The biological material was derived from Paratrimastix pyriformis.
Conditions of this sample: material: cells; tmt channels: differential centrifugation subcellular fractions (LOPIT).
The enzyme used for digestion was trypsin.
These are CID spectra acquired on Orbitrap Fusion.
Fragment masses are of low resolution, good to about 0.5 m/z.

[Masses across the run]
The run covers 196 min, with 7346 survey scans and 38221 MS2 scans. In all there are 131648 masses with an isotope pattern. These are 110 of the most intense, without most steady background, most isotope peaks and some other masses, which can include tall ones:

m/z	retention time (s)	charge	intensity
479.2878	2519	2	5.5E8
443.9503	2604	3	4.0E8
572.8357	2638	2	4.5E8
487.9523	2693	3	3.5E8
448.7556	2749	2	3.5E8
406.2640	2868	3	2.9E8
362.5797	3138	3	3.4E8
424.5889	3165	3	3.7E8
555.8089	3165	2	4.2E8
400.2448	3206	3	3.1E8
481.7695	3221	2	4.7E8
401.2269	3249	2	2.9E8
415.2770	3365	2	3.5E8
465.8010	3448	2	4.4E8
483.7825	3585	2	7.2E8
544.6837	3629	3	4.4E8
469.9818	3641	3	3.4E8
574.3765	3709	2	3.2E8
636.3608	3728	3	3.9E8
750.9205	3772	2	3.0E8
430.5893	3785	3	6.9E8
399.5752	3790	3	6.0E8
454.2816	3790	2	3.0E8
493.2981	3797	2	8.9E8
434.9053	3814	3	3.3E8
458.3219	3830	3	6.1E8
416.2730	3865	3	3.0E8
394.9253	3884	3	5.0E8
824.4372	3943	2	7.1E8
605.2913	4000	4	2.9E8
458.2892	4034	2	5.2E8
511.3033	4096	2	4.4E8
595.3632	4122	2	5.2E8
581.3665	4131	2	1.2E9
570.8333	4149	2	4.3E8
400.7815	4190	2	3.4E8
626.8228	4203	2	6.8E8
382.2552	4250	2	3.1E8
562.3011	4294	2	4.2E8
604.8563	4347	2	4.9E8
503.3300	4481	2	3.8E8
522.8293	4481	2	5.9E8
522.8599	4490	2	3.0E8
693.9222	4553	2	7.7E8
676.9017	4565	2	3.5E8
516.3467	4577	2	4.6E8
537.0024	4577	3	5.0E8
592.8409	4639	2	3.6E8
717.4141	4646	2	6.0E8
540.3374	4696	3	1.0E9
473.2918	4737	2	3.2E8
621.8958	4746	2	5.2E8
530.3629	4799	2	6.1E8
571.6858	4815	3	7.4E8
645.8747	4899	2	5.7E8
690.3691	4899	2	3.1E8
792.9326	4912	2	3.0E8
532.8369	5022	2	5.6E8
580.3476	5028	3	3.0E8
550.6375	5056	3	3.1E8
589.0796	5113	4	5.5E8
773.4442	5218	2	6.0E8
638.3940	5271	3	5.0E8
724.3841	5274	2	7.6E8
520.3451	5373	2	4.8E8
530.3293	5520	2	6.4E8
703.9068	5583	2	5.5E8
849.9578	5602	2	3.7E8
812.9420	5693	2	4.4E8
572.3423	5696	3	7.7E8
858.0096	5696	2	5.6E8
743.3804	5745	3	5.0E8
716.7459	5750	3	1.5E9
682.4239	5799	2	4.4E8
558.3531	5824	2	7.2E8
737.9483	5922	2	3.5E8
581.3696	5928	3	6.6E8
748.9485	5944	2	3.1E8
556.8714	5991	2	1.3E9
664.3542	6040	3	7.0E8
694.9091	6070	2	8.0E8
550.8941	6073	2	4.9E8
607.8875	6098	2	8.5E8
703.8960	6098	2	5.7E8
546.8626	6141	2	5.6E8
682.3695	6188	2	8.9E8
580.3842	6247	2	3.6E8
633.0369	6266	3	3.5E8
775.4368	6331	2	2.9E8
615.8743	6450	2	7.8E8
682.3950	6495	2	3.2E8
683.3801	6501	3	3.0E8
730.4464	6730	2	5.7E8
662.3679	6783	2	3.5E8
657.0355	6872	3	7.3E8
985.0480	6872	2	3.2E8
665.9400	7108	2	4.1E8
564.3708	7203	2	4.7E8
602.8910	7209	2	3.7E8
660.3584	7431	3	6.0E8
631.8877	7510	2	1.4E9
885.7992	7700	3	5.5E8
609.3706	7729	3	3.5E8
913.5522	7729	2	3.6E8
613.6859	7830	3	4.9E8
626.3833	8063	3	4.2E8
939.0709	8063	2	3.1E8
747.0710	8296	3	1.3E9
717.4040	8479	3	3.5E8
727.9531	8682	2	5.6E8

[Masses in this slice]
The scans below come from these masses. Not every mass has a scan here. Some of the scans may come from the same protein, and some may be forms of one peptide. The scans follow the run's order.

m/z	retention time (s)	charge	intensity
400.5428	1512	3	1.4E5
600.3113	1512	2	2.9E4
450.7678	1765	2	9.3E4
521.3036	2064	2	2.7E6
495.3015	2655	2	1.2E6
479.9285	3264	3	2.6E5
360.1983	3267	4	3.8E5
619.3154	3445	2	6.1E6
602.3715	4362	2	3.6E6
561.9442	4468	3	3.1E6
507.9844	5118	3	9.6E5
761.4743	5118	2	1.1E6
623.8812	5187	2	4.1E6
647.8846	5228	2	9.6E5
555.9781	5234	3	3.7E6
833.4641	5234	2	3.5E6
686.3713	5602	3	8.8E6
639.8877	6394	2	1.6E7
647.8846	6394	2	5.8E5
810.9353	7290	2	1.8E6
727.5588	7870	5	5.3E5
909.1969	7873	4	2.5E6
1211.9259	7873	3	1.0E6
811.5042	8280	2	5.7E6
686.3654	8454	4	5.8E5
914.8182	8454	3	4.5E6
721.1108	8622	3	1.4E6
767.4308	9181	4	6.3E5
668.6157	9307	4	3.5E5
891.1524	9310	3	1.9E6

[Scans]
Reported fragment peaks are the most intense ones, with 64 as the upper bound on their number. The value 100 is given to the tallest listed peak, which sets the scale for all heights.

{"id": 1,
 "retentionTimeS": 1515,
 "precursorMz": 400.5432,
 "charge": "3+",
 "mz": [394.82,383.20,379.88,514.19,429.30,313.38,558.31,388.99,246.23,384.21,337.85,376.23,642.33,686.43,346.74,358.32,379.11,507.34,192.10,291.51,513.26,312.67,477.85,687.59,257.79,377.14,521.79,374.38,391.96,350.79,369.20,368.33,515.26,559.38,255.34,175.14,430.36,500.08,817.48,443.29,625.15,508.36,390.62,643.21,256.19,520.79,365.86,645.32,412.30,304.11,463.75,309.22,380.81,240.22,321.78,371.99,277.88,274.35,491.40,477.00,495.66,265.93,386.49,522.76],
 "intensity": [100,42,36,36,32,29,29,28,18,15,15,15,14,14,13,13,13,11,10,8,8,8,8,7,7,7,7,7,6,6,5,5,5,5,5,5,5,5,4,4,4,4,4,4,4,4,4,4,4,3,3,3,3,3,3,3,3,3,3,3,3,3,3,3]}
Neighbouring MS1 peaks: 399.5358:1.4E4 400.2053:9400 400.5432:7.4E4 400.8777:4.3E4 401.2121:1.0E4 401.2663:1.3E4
Best hit: (+229.16)-QAEQMHAR
Estimated confidence: confident, 99%
Protein: Rubrerythrin family protein (PAPYR_10151, A0ABQ8U6J6)
Labelled peaks: y1 (175.14), y3++ (192.10), y2 (246.23), y5++ (321.78), b1 (358.32), y3 (383.20), y3 M+1 (384.21), precursor-H2O+++ (394.82), b2-NH3 (412.30), b2 (429.30), b2 M+1 (430.36), b6++ (477.85), b7++ (513.26), y4 (514.19), y4 M+1 (515.26), b3 (558.31), b3 M+1 (559.38), y5 (642.33), y5 M+1 (643.21), b4 (686.43), b4 M+1 (687.59), b5 (817.48)

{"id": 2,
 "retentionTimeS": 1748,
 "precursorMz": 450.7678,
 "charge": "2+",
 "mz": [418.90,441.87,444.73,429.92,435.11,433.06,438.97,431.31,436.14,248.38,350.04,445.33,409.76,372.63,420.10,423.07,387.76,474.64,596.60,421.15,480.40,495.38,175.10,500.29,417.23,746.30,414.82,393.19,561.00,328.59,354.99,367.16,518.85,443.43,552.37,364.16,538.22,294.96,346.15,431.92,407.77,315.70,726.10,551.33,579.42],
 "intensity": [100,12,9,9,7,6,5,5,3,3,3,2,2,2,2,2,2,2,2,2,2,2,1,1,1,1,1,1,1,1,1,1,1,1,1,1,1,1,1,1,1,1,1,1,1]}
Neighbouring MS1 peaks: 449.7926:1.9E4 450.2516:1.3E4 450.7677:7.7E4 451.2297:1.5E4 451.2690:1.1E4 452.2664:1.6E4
Best hit: no peptide assigned

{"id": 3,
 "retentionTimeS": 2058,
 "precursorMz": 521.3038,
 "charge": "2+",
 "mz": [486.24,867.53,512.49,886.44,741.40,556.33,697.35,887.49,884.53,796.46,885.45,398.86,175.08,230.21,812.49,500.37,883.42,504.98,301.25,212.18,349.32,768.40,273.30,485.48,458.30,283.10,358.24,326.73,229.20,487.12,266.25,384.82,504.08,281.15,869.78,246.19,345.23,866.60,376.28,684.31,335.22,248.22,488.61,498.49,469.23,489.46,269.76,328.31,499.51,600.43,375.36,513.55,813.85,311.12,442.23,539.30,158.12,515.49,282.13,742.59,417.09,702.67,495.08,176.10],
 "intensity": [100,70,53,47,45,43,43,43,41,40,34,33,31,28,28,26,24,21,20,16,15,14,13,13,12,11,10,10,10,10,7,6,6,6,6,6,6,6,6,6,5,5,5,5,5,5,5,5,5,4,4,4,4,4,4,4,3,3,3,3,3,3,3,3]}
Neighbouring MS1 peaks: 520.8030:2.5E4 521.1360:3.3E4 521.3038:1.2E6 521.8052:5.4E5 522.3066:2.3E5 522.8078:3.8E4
Best hit: (+229.16)-AGQPNVAR
Estimated confidence: confident, 99%
Protein: Rubrerythrin family protein (PAPYR_10151, A0ABQ8U6J6)
Labelled peaks: y1-NH3 (158.12), y1 (175.08), y2-NH3 (229.20), y4++ (230.21), y2 (246.19), a1 (273.30), b1 (301.25), y3 (345.23), b2 (358.24), y4-NH3 (442.23), a3 (458.30), b3-NH3 (469.23), b3 (486.24), b3 M+1 (487.12), precursor-H2O++ (512.49), y5-NH3 (539.30), y5 (556.33), y6 (684.31), b5 (697.35), y7 (741.40), y7 M+1 (742.59), b6 (796.46), b7 (867.53)

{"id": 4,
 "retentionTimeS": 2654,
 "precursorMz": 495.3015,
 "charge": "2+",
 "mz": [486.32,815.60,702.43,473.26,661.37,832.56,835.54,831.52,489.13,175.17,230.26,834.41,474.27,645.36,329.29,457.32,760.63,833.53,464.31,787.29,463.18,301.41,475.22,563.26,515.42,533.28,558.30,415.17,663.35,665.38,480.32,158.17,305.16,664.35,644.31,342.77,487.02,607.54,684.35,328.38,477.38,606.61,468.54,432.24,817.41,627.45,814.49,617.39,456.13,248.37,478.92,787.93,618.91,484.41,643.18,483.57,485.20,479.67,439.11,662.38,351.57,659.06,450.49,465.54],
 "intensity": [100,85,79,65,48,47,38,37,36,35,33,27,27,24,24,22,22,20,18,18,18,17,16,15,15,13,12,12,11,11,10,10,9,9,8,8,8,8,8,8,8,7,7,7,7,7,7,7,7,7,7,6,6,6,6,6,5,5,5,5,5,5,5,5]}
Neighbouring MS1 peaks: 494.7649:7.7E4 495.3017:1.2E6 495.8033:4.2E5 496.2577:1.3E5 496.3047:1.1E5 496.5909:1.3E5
Best hit: (+229.16)-VQTSGIR
Estimated confidence: probable, 95%
Protein: Guanine nucleotide-binding protein alpha-1 subunit (PAPYR_2574, A0ABQ8URP4)
Labelled peaks: y1-NH3 (158.17), y1 (175.17), a1 (301.41), b1 (329.29), y4 (432.24), b2 (457.32), precursor-H2O++ (486.32), y5 (533.28), b3 (558.30), a4 (617.39), b4-H2O (627.45), y6-NH3 (644.31), b4 (645.36), y6 (661.37), y6 M+1 (662.38), b5-H2O (684.35), b5 (702.43), b6 (815.60)

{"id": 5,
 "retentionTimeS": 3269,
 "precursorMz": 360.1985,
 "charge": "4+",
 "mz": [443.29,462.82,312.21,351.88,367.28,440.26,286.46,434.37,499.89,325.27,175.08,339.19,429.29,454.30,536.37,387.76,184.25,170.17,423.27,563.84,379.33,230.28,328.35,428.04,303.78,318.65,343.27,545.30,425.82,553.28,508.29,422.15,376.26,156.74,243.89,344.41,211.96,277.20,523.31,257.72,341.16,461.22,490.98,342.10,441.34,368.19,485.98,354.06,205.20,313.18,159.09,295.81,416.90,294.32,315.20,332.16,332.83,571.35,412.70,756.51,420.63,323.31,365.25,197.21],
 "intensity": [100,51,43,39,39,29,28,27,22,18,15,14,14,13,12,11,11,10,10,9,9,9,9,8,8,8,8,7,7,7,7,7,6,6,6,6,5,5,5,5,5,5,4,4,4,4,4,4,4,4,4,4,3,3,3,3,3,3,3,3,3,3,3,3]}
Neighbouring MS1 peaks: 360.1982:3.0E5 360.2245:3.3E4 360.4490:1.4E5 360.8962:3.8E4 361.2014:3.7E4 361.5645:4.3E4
Best hit: (+229.16)-HFGWQLQHR
Estimated confidence: confident, 99%
Protein: Appr-1-p processing protein (PAPYR_5626, A0ABQ8UHE7)
Labelled peaks: Imm-W (159.09), y1 (175.08), b1++ (184.25), b3++ (286.46), y2 (312.21), a1 (339.19), b1 (367.28), b1 M+1 (368.19), b4++ (379.33), y3-NH3 (423.27), y6++ or b5-H2O++ (434.37), y3 (440.26), y3 M+1 (441.34), b5++ (443.29), y7++ (462.82), b6++ (499.89), y8++ (536.37), b7++ (563.84), b3 (571.35)

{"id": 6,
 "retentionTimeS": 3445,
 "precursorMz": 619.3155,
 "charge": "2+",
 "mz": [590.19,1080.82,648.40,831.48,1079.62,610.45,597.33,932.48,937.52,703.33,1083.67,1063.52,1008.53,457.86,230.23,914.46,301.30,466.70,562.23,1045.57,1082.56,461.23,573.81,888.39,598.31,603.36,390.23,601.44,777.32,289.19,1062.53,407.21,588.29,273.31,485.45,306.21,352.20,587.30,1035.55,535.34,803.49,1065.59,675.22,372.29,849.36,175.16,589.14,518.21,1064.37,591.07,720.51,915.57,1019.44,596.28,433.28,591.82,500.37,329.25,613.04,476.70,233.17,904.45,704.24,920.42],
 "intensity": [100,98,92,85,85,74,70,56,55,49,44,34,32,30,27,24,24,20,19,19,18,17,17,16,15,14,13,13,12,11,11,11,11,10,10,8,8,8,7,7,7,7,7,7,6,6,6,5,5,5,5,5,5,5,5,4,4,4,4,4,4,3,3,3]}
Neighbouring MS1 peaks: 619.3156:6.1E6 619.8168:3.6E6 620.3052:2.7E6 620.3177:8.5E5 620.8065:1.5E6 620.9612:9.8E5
Best hit: (+229.16)-AC(+57.02)ELQTMR
Estimated confidence: confident, 99%
Protein: Zinc transporter (PAPYR_2460, A0ABQ8UPB4)
Labelled peaks: y1 (175.16), a1 (273.31), y2-NH3 (289.19), b1 (301.30), y2 (306.21), y3-NH3 (390.23), y3 (407.21), a2 (433.28), b2 (461.23), y4-NH3 (518.21), y4 (535.34), a3 (562.23), b3 (590.19), b3 M+1 (591.07), precursor-H2O++ (610.45), y5 (648.40), b4 (703.33), b4 M+1 (704.24), y6 (777.32), a5 (803.49), b5 (831.48), a6 (904.45), b6-H2O (914.46), y7-NH3 (920.42), b6 (932.48), y7 (937.52), a7 (1035.55), b7-H2O (1045.57), b7 (1063.52), b7 M+1 (1064.37)

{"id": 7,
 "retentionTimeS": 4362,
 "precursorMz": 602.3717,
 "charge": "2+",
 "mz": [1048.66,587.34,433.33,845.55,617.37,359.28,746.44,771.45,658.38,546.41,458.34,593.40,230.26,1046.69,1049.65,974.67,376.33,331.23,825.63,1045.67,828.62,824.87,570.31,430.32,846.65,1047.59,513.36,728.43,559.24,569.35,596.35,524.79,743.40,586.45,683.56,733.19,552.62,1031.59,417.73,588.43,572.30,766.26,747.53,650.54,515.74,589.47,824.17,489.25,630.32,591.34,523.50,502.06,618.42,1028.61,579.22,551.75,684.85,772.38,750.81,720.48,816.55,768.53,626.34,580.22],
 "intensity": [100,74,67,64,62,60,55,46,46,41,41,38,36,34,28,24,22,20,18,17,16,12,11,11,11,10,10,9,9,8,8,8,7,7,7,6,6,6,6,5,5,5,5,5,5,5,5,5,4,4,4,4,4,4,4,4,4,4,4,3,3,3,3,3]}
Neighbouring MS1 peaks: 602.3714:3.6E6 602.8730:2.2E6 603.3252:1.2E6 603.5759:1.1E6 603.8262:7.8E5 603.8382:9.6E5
Best hit: (+229.16)-EVEALGK(+229.16)
Estimated confidence: confident, 99%
Protein: Dynein heavy chain 17 (PAPYR_7802, A0ABQ8UEL3)
Labelled peaks: a1 (331.23), b1 (359.28), y1 (376.33), a2 (430.32), y2 (433.33), b2 (458.34), y3 (546.41), a3 (559.24), b3-H2O (569.35), b3-NH3 (570.31), b3 (587.34), b3 M+1 (588.43), precursor-H2O++ (593.40), y4 (617.37), y4 M+1 (618.42), b4 (658.38), y5-H2O (728.43), y5 (746.44), y5 M+1 (747.53), b5 (771.45), b5 M+1 (772.38), b6 or y6-NH3 (828.62), y6 (845.55), y6 M+1 (846.65)

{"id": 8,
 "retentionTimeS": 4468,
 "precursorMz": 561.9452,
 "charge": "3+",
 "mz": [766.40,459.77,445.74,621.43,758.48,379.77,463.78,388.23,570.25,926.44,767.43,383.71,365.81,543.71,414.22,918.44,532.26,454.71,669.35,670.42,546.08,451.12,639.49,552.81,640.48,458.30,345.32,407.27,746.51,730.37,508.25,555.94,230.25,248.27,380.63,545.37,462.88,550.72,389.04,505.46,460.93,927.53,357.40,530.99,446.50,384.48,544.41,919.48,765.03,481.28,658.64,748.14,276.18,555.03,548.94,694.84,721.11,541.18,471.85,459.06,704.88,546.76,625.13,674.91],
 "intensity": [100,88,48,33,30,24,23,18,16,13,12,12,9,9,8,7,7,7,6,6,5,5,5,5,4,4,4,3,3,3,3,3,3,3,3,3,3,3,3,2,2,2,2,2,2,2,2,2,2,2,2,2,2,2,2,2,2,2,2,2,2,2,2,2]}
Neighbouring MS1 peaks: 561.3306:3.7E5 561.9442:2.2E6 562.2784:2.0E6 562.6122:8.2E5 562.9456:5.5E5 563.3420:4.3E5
Best hit: (+229.16)-DIYHC(+57.02)PVYMTR
Estimated confidence: confident, 99%
Protein: Dynein heavy chain 17 (PAPYR_7802, A0ABQ8UEL3)
Labelled peaks: b1 (345.32), b4++ (379.77), y6++ (383.71), y3 (407.27), b2 (458.30), b5++ (459.77), y7++ (463.78), b6++ (508.25), y8++ (532.26), y4 (570.25), b3 (621.43), b8++ (639.49), y5 (669.35), a4 (730.37), b4 (758.48), y6 (766.40), y6 M+1 (767.43), b5 (918.44), b5 M+1 (919.48), y7 (926.44), y7 M+1 (927.53)

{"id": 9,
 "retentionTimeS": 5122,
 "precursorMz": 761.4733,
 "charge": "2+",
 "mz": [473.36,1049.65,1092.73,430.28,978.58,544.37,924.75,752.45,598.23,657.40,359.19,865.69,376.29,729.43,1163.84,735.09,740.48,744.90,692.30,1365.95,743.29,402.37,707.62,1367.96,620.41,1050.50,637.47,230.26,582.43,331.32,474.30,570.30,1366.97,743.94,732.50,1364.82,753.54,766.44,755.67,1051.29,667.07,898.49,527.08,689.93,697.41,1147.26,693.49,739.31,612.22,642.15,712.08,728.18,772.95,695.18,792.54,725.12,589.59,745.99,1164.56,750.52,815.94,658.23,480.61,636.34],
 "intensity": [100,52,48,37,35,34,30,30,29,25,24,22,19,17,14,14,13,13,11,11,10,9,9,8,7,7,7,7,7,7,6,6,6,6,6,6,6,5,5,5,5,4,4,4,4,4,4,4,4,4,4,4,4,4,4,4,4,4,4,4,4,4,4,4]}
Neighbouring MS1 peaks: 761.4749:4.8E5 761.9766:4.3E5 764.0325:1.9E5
Best hit: (+229.16)-EAPAPAVIAPK(+229.16)
Estimated confidence: confident, 99%
Protein: F-box domain-containing protein (PAPYR_10312, A0ABQ8UC04)
Labelled peaks: a1 (331.32), b1 (359.19), y1 (376.29), a2 (402.37), b2 (430.28), y2 (473.36), y2 M+1 (474.30), y3 (544.37), a4 (570.30), y10++ (582.43), b4 (598.23), y4 (657.40), y4 M+1 (658.23), precursor-H2O++ (752.45), b6 (766.44), b7 (865.69), y7 (924.75), b8 (978.58), b9 (1049.65), b9 M+1 (1050.50), y9 (1092.73), y10 (1163.84)

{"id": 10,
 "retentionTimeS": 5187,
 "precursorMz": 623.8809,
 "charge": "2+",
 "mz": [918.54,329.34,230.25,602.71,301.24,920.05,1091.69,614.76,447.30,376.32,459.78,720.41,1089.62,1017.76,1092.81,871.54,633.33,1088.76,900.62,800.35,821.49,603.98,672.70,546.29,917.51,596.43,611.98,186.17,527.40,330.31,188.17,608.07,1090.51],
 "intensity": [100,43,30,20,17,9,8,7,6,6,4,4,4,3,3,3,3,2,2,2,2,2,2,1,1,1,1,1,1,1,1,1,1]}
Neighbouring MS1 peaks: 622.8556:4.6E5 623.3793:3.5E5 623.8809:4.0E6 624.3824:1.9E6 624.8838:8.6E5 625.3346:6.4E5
Best hit: (+229.16)-VPTSWAK(+229.16)
Estimated confidence: confident, 99%
Protein: Dynein heavy chain 17 (PAPYR_7802, A0ABQ8UEL3)
Labelled peaks: a1 (301.24), b1 (329.34), y1 (376.32), y2 (447.30), y6++ (459.78), b3 (527.40), b4-H2O (596.43), precursor-H2O++ (614.76), y3 (633.33), y4 (720.41), b6 (871.54), y6-H2O (900.62), y6 (918.54)

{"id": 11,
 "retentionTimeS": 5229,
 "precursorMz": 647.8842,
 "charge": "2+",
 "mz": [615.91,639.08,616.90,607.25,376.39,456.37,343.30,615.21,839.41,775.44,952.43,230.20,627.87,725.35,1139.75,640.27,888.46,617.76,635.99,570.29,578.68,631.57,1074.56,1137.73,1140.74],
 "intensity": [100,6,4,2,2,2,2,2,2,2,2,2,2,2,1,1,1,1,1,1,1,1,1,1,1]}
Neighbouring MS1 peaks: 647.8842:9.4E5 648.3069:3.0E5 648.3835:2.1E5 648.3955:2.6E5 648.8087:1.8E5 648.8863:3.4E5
Best hit: (+229.16)-LLNAM(+15.99)MK(+229.16)
Estimated confidence: possible, 50%
Other candidates: (+229.16)-LLNAMM(+15.99)K(+229.16), possible, 40%
Protein: Rubrerythrin family protein (PAPYR_10151, A0ABQ8U6J6)
Labelled peaks (best match): y1 (376.39), precursor-H2O++ (639.08)

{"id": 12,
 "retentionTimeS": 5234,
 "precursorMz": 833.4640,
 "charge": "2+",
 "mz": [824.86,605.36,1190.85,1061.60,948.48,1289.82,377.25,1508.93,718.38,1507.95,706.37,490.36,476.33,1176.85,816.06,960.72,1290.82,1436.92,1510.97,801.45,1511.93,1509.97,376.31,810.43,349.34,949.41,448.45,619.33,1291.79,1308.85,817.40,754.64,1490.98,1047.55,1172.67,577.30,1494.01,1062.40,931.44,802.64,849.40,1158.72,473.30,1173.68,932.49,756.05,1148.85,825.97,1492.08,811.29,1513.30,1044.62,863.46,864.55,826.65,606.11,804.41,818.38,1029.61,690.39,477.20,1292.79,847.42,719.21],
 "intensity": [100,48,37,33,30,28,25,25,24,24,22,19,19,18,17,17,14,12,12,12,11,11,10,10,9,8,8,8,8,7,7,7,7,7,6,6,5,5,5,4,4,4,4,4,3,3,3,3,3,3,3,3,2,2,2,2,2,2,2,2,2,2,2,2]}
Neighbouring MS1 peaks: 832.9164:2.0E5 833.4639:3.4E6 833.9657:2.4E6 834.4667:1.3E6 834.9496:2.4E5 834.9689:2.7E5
Best hit: (+229.16)-FVELNQSENK(+229.16)
Estimated confidence: confident, 99%
Protein: Guanine nucleotide-binding protein alpha-1 subunit (PAPYR_2574, A0ABQ8URP4)
Labelled peaks: a1 (349.34), y1 (376.31), b1 (377.25), a2 (448.45), y2-NH3 (473.30), b2 (476.33), b2 M+1 (477.20), y2 (490.36), a3 (577.30), b3 (605.36), y3 (619.33), a4 (690.39), y4 (706.37), b4 (718.38), b4 M+1 (719.21), y5-NH3 (817.40), y5-NH3 M+1 (818.38), precursor-H2O++ (824.86), y6-NH3 (931.44), y6-NH3 M+1 (932.49), y6 (948.48), y6 M+1 (949.41), b6 (960.72), b7-H2O (1029.61), y7-NH3 (1044.62), b7 (1047.55), y7 (1061.60), y7 M+1 (1062.40), b8-H2O (1158.72), y8-H2O (1172.67), y8 (1190.85), y9 (1289.82), y9 M+1 (1290.82)

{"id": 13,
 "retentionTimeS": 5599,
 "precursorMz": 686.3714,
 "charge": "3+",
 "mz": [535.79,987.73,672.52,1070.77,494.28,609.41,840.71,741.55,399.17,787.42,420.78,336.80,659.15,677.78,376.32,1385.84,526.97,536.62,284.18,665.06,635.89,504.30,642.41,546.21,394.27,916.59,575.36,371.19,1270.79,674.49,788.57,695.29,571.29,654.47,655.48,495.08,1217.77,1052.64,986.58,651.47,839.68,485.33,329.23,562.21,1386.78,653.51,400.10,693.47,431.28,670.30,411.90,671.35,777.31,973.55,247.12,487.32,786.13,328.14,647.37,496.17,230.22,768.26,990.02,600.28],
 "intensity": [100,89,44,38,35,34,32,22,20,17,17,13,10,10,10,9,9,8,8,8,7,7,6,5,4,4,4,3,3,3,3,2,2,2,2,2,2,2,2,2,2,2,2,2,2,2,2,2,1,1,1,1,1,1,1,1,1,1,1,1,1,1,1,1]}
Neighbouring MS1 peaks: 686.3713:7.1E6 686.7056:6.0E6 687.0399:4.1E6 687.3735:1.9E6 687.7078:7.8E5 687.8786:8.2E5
Best hit: (+229.16)-VPTDVVM(+15.99)PGEDPAQK(+229.16)
Estimated confidence: confident, 99%
Protein: Drug/Metabolite Transporter (PAPYR_8935, A0ABQ8UD29)
Labelled peaks: b1 (329.23), y4++ (336.80), y1 (376.32), y5++ (394.27), b6++ (420.78), b7-H2O++ (485.33), b7++ (494.28), y2 (504.30), y8-H2O++ (526.97), y8++ (535.79), b9++ (571.29), y3 (575.36), y9++ (609.41), b10++ (635.89), b4 (642.41), y4-H2O (654.47), y10++ (659.15), y4 (672.52), b5 (741.55), y5 (787.42), y5 M+1 (788.57), b6 (840.71), y6 (916.59), b7 (987.73), y8-H2O (1052.64), y8 (1070.77), y9 (1217.77), b10 (1270.79), b11 (1385.84), b11 M+1 (1386.78)

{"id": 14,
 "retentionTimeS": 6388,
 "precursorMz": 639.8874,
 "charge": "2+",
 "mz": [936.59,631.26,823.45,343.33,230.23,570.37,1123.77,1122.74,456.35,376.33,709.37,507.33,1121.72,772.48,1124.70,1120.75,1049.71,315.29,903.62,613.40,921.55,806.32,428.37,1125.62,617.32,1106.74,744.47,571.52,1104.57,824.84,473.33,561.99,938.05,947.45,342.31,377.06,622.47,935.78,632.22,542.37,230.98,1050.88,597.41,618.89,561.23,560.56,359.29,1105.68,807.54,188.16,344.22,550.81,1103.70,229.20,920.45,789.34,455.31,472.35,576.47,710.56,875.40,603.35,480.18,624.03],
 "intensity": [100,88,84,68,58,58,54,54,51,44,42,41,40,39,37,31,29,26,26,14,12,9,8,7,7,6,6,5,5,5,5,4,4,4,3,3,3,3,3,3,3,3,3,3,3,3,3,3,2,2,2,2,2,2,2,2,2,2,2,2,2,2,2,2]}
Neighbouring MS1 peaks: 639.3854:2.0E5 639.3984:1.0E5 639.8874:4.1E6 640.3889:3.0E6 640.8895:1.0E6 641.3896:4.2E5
Best hit: (+229.16)-LLNAMMK(+229.16)
Estimated confidence: probable, 90%
Protein: Rubrerythrin family protein (PAPYR_10151, A0ABQ8U6J6)
Labelled peaks: a1 (315.29), b1 (343.33), y1-NH3 (359.29), y1 (376.33), a2 (428.37), b2 (456.35), y2 (507.33), a3 (542.37), b3 (570.37), b3 M+1 (571.52), a4 (613.40), precursor-H2O++ (631.26), y4 (709.37), y4 M+1 (710.56), a5 (744.47), b5 (772.48), y5-NH3 (806.32), y5 (823.45), b6 (903.62), y6 (936.59)

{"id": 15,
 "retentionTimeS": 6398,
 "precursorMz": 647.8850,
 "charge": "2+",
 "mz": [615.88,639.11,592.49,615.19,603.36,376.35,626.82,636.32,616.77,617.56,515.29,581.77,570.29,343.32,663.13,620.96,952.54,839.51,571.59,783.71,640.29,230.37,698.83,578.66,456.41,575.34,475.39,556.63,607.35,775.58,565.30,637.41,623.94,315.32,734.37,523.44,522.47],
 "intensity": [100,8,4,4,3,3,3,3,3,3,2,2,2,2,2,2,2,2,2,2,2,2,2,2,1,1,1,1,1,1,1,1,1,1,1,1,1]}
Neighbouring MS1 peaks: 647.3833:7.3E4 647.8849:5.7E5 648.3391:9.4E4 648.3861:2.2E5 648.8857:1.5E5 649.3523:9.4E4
Best hit: (+229.16)-LLNAMM(+15.99)K(+229.16)
Estimated confidence: likely, 70%
Other candidates: (+229.16)-LLNAM(+15.99)MK(+229.16), unlikely, 20%
Protein: Rubrerythrin family protein (PAPYR_10151, A0ABQ8U6J6)
Labelled peaks (best match): y1 (376.35), b3 (570.29), y3-H2O (636.32), precursor-H2O++ (639.11)

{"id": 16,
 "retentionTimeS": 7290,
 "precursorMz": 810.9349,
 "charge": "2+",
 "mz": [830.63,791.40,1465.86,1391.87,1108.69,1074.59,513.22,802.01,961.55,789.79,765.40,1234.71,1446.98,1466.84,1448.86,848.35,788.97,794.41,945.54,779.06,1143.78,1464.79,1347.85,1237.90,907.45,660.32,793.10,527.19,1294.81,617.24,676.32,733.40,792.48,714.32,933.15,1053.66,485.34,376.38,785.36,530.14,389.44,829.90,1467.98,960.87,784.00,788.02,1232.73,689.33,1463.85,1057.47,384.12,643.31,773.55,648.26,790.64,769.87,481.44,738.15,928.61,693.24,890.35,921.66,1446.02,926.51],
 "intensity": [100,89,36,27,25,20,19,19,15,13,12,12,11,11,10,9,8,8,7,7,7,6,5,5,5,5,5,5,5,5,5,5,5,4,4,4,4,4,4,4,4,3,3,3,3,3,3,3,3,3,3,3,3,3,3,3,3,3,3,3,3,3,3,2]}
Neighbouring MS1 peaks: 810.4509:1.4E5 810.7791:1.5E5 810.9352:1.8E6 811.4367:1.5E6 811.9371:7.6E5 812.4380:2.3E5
Best hit: no confident match

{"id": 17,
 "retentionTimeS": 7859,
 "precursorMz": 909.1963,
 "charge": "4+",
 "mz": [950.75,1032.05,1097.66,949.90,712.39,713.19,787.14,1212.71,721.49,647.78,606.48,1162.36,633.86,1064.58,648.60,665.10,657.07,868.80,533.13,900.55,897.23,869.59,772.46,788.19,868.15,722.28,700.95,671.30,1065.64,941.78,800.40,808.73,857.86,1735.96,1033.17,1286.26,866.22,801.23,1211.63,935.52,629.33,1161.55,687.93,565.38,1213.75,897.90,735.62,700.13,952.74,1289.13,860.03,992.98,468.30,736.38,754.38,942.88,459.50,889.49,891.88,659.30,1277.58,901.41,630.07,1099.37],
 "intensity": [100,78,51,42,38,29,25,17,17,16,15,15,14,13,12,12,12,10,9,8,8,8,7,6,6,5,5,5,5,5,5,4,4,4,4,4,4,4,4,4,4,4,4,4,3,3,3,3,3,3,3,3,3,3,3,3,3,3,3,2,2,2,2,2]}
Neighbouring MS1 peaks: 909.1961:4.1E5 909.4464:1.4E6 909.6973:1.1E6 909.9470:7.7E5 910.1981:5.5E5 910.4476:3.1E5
Best hit: (+229.16)-ALAGETYEFTEMYPAMEAAAQAENRPDAK(+229.16)
Estimated confidence: confident, 99%
Protein: Rubrerythrin family protein (PAPYR_10151, A0ABQ8U6J6)
Labelled peaks: b8++ (533.13), y8++ (565.38), b9++ (606.48), y9++ (629.33), y16+++ (633.86), b10++ (657.07), y4 (659.30), y10++ (665.10), b5 (671.30), b11++ (721.49), b6-H2O (754.38), b6 (772.46), b12++ (787.14), y13++ (800.40), y14++ (866.22), b13++ (868.80), y22+++ (900.55), b7 (935.52), y16++ (949.90), b15++ (952.74), b8 (1064.58), b8 M+1 (1065.64), y19++ (1161.55), b9 (1211.63), b13 (1735.96)

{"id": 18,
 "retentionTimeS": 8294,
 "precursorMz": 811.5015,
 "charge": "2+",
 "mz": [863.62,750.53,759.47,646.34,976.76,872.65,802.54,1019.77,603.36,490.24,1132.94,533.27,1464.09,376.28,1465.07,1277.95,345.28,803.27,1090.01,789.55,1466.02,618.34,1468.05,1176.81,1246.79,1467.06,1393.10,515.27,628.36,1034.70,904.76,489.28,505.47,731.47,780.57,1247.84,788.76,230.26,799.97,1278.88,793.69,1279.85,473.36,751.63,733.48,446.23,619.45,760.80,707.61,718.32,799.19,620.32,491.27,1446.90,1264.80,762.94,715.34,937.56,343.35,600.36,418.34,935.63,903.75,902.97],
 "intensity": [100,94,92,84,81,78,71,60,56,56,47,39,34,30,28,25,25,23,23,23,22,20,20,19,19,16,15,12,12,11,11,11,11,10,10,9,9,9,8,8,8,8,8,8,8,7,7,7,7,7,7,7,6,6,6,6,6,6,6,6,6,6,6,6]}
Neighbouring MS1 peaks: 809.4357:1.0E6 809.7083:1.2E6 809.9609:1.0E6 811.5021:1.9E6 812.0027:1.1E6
Best hit: (+229.16)-DTSIILFLNK(+229.16)
Estimated confidence: confident, 99%
Protein: Guanine nucleotide-binding protein alpha-1 subunit (PAPYR_2574, A0ABQ8URP4)
Labelled peaks: b1 (345.28), y1 (376.28), a2 (418.34), b2 (446.23), y2-NH3 (473.36), y6++ (489.28), y2 (490.24), y2 M+1 (491.27), a3 (505.47), b3-H2O (515.27), b3 (533.27), y3 (603.36), a4 (618.34), b4-H2O (628.36), b4 (646.34), a5 (731.47), y4-NH3 (733.48), y4 (750.53), y4 M+1 (751.63), b5 (759.47), precursor-H2O++ (802.54), y5 (863.62), b6 (872.65), y6 (976.76), b7 (1019.77), y7 (1090.01), b8 (1132.94), y8 (1176.81), b9 (1246.79), b9 M+1 (1247.84), y9 (1277.95), y9 M+1 (1278.88)

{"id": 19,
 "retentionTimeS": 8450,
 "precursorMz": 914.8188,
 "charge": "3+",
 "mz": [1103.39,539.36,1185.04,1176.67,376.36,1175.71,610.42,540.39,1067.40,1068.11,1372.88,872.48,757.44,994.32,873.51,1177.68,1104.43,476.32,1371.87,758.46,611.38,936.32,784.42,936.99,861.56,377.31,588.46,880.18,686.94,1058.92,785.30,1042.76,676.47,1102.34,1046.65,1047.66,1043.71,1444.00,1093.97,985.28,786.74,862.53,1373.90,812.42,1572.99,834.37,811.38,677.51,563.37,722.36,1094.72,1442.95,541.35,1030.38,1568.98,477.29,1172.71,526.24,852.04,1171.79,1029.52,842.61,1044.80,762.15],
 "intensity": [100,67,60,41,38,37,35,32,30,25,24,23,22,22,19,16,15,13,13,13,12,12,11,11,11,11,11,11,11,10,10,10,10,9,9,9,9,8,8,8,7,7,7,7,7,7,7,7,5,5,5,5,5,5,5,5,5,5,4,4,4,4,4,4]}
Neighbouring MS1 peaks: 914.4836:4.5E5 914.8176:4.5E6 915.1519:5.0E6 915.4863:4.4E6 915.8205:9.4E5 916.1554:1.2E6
Best hit: (+229.16)-FVSLGQGQEPVAEEGLDFAYK(+229.16)
Estimated confidence: confident, 99%
Protein: Dynein heavy chain 17 (PAPYR_7802, A0ABQ8UEL3)
Labelled peaks: y1 (376.36), b2 (476.32), b2 M+1 (477.29), y2 (539.36), y2 M+1 (540.39), b3 (563.37), b9++ (588.46), y3 (610.42), y3 M+1 (611.38), b4 (676.47), y4 (757.44), y4 M+1 (758.46), y12++ (784.42), b13++ (786.74), b6 (861.56), b6 M+1 (862.53), y5 (872.48), b16++ (936.32), b8-NH3 (1029.52), y7 (1042.76), y7 M+1 (1043.71), b8 (1046.65), b18++ (1067.40), y8 (1171.79), b9 (1175.71), b11 or y10 (1371.87), b12 (1442.95)

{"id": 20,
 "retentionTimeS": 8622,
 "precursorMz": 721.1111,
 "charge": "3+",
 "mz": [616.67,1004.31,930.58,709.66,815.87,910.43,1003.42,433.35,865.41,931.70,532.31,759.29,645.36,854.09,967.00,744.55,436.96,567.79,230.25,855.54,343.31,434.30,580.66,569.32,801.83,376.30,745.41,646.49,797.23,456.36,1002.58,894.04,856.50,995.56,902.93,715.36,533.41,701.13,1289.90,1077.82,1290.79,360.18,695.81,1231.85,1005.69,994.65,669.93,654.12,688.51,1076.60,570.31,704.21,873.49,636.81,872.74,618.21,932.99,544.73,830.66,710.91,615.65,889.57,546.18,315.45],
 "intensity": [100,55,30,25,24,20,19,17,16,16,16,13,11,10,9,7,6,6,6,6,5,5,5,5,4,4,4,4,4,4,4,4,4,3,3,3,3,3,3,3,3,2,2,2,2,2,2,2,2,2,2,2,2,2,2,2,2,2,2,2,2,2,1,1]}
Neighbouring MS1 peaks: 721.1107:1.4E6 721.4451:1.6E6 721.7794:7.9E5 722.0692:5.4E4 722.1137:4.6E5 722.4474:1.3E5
Best hit: (+229.16)-LIIFRPFDGEVLVGK(+229.16)
Estimated confidence: confident, 99%
Protein: DNA-directed RNA polymerase III subunit RPC8 (PAPYR_8482, A0ABQ8UCX6)
Labelled peaks: b1 (343.31), y1 (376.30), y2 (433.35), y2 M+1 (434.30), b5++ (436.96), b2 (456.36), y3 (532.31), y3 M+1 (533.41), b3 (569.32), b3 M+1 (570.31), b8++ (616.67), y4 or y10++ (645.36), a4 (688.51), b10++ (709.66), y5 (744.55), y5 M+1 (745.41), b11++ (759.29), y12++ (797.23), b12++ (815.87), b13++ (865.41), y14++ (910.43), y7 (930.58), y7 M+1 (931.70), b8 (1231.85), y10 (1289.90), y10 M+1 (1290.79)

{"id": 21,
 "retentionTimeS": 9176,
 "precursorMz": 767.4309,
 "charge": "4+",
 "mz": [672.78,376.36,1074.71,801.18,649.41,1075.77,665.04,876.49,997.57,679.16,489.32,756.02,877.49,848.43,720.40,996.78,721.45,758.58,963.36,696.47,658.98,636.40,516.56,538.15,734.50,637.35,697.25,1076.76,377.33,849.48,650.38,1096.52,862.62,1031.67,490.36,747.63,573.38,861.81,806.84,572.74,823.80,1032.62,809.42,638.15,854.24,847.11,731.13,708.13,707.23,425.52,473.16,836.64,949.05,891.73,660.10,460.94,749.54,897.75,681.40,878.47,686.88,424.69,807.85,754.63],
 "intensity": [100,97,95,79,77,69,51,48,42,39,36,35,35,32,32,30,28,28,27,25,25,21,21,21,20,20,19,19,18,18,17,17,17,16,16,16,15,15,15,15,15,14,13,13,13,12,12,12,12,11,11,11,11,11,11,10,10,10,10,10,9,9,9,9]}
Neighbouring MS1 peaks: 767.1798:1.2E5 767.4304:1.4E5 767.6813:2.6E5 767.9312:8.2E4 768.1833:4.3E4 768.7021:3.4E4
Best hit: (+229.16)-VFLSAEPTPPPAC(+57.02)IPQGILQAC(+57.02)IK(+229.16) at M+1
Estimated confidence: probable, 90%
Protein: Dynein heavy chain 17 (PAPYR_7802, A0ABQ8UEL3)
Labelled peaks: y1 (376.36), y1 M+1 (377.33), y2 (489.32), y2 M+1 (490.36), y3 (649.41), y3 M+1 (650.38), y10++ (679.16), y4 (720.40), y5 (848.43), y5 M+1 (849.48), b6 (876.49), y16++ or b17++ (996.78), y7 (1074.71), y7 M+1 (1075.77)

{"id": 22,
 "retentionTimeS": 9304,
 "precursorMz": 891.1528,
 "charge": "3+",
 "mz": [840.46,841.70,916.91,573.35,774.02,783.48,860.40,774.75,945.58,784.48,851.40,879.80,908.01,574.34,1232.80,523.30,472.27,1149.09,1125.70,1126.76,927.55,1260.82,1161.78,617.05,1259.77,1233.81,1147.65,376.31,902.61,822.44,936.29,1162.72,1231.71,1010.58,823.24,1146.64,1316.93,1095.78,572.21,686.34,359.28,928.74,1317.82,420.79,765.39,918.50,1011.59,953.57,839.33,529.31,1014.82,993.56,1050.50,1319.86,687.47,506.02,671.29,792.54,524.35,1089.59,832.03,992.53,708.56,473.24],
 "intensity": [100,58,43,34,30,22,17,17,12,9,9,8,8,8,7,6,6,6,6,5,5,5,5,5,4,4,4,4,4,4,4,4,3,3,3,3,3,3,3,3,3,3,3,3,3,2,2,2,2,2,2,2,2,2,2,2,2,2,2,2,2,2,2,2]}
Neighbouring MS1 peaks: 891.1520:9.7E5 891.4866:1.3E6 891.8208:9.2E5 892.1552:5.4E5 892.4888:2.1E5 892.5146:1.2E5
Best hit: (+229.16)-ELTPGISSFASNLDGIGPYFK(+229.16)
Estimated confidence: confident, 99%
Protein: Ectonucleoside triphosphate diphosphohydrolase 1 (PAPYR_5745, A0ABQ8UH14)
Labelled peaks: y1 (376.31), b2 (472.27), b2 M+1 (473.24), y2 (523.30), y2 M+1 (524.35), b3 (573.35), b3 M+1 (574.34), b10++ (617.05), y3 (686.34), b13++ (774.02), y4 (783.48), y4 M+1 (784.48), y5 (840.46), b15-H2O++ or b15-NH3++ (851.40), b15++ (860.40), y15++ or b16++ (916.91), b7 (927.55), b7 M+1 (928.74), y6 (953.57), y7 (1010.58), y7 M+1 (1011.59), y8 (1125.70), b9 (1161.78), b9 M+1 (1162.72), b10 (1232.80), b10 M+1 (1233.81)

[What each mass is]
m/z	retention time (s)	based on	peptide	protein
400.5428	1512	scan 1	(+229.16)-QAEQMHAR	Rubrerythrin family protein (A0ABQ8U6J6)
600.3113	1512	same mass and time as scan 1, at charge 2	(+229.16)-QAEQMHAR	Rubrerythrin family protein (A0ABQ8U6J6)
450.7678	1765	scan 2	unassigned	-
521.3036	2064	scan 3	(+229.16)-AGQPNVAR	Rubrerythrin family protein (A0ABQ8U6J6)
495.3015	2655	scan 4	(+229.16)-VQTSGIR	Guanine nucleotide-binding protein alpha-1 subunit (A0ABQ8URP4)
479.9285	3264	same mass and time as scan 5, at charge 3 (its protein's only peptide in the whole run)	(+229.16)-HFGWQLQHR	Appr-1-p processing protein (A0ABQ8UHE7) (rests on one peptide)
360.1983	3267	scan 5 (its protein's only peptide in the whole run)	(+229.16)-HFGWQLQHR	Appr-1-p processing protein (A0ABQ8UHE7) (rests on one peptide)
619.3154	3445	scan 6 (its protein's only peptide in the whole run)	(+229.16)-AC(+57.02)ELQTMR	Zinc transporter (A0ABQ8UPB4) (rests on one peptide)
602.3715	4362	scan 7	(+229.16)-EVEALGK(+229.16)	Dynein heavy chain 17 (A0ABQ8UEL3)
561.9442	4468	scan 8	(+229.16)-DIYHC(+57.02)PVYMTR	Dynein heavy chain 17 (A0ABQ8UEL3)
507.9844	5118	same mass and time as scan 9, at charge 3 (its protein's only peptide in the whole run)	(+229.16)-EAPAPAVIAPK(+229.16)	F-box domain-containing protein (A0ABQ8UC04) (rests on one peptide)
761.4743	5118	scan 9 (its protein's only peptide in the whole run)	(+229.16)-EAPAPAVIAPK(+229.16)	F-box domain-containing protein (A0ABQ8UC04) (rests on one peptide)
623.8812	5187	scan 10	(+229.16)-VPTSWAK(+229.16)	Dynein heavy chain 17 (A0ABQ8UEL3)
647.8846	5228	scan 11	(+229.16)-LLNAM(+15.99)MK(+229.16) (site uncertain)	Rubrerythrin family protein (A0ABQ8U6J6)
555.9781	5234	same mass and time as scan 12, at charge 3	(+229.16)-FVELNQSENK(+229.16)	Guanine nucleotide-binding protein alpha-1 subunit (A0ABQ8URP4)
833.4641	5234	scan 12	(+229.16)-FVELNQSENK(+229.16)	Guanine nucleotide-binding protein alpha-1 subunit (A0ABQ8URP4)
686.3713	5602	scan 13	(+229.16)-VPTDVVM(+15.99)PGEDPAQK(+229.16)	Drug/Metabolite Transporter (A0ABQ8UD29)
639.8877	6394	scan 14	(+229.16)-LLNAMMK(+229.16)	Rubrerythrin family protein (A0ABQ8U6J6)
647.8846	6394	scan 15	(+229.16)-LLNAMM(+15.99)K(+229.16) (site uncertain)	Rubrerythrin family protein (A0ABQ8U6J6)
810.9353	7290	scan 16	unassigned	-
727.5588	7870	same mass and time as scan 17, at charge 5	(+229.16)-ALAGETYEFTEMYPAMEAAAQAENRPDAK(+229.16)	Rubrerythrin family protein (A0ABQ8U6J6)
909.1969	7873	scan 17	(+229.16)-ALAGETYEFTEMYPAMEAAAQAENRPDAK(+229.16)	Rubrerythrin family protein (A0ABQ8U6J6)
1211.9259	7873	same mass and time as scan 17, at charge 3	(+229.16)-ALAGETYEFTEMYPAMEAAAQAENRPDAK(+229.16)	Rubrerythrin family protein (A0ABQ8U6J6)
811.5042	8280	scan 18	(+229.16)-DTSIILFLNK(+229.16)	Guanine nucleotide-binding protein alpha-1 subunit (A0ABQ8URP4)
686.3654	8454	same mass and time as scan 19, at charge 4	(+229.16)-FVSLGQGQEPVAEEGLDFAYK(+229.16)	Dynein heavy chain 17 (A0ABQ8UEL3)
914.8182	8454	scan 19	(+229.16)-FVSLGQGQEPVAEEGLDFAYK(+229.16)	Dynein heavy chain 17 (A0ABQ8UEL3)
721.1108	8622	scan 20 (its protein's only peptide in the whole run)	(+229.16)-LIIFRPFDGEVLVGK(+229.16)	DNA-directed RNA polymerase III subunit RPC8 (A0ABQ8UCX6) (rests on one peptide)
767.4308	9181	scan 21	(+229.16)-VFLSAEPTPPPAC(+57.02)IPQGILQAC(+57.02)IK(+229.16) at M+1	Dynein heavy chain 17 (A0ABQ8UEL3)
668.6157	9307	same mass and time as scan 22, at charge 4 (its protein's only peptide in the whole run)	(+229.16)-ELTPGISSFASNLDGIGPYFK(+229.16)	Ectonucleoside triphosphate diphosphohydrolase 1 (A0ABQ8UH14) (rests on one peptide)
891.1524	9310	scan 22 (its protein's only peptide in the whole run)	(+229.16)-ELTPGISSFASNLDGIGPYFK(+229.16)	Ectonucleoside triphosphate diphosphohydrolase 1 (A0ABQ8UH14) (rests on one peptide)

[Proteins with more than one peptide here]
- Scans 1, 3, 11, 14, 15 and 17: 4 peptides of Rubrerythrin family protein (PAPYR_10151, A0ABQ8U6J6). These scans cover residues 33-40, 56-62, 73-101 and 109-116 of its 170 residues.
- Scans 4, 12 and 18: 3 peptides of Guanine nucleotide-binding protein alpha-1 subunit (PAPYR_2574, A0ABQ8URP4). These scans cover residues 180-186, 239-248 and 286-295 of its 332 residues.
- Scans 7, 8, 10, 19 and 21: 5 peptides of Dynein heavy chain 17 (PAPYR_7802, A0ABQ8UEL3). These scans cover residues 4185-4191, 4204-4224, 4261-4284, 4652-4658 and 4794-4804 of its 4837 residues.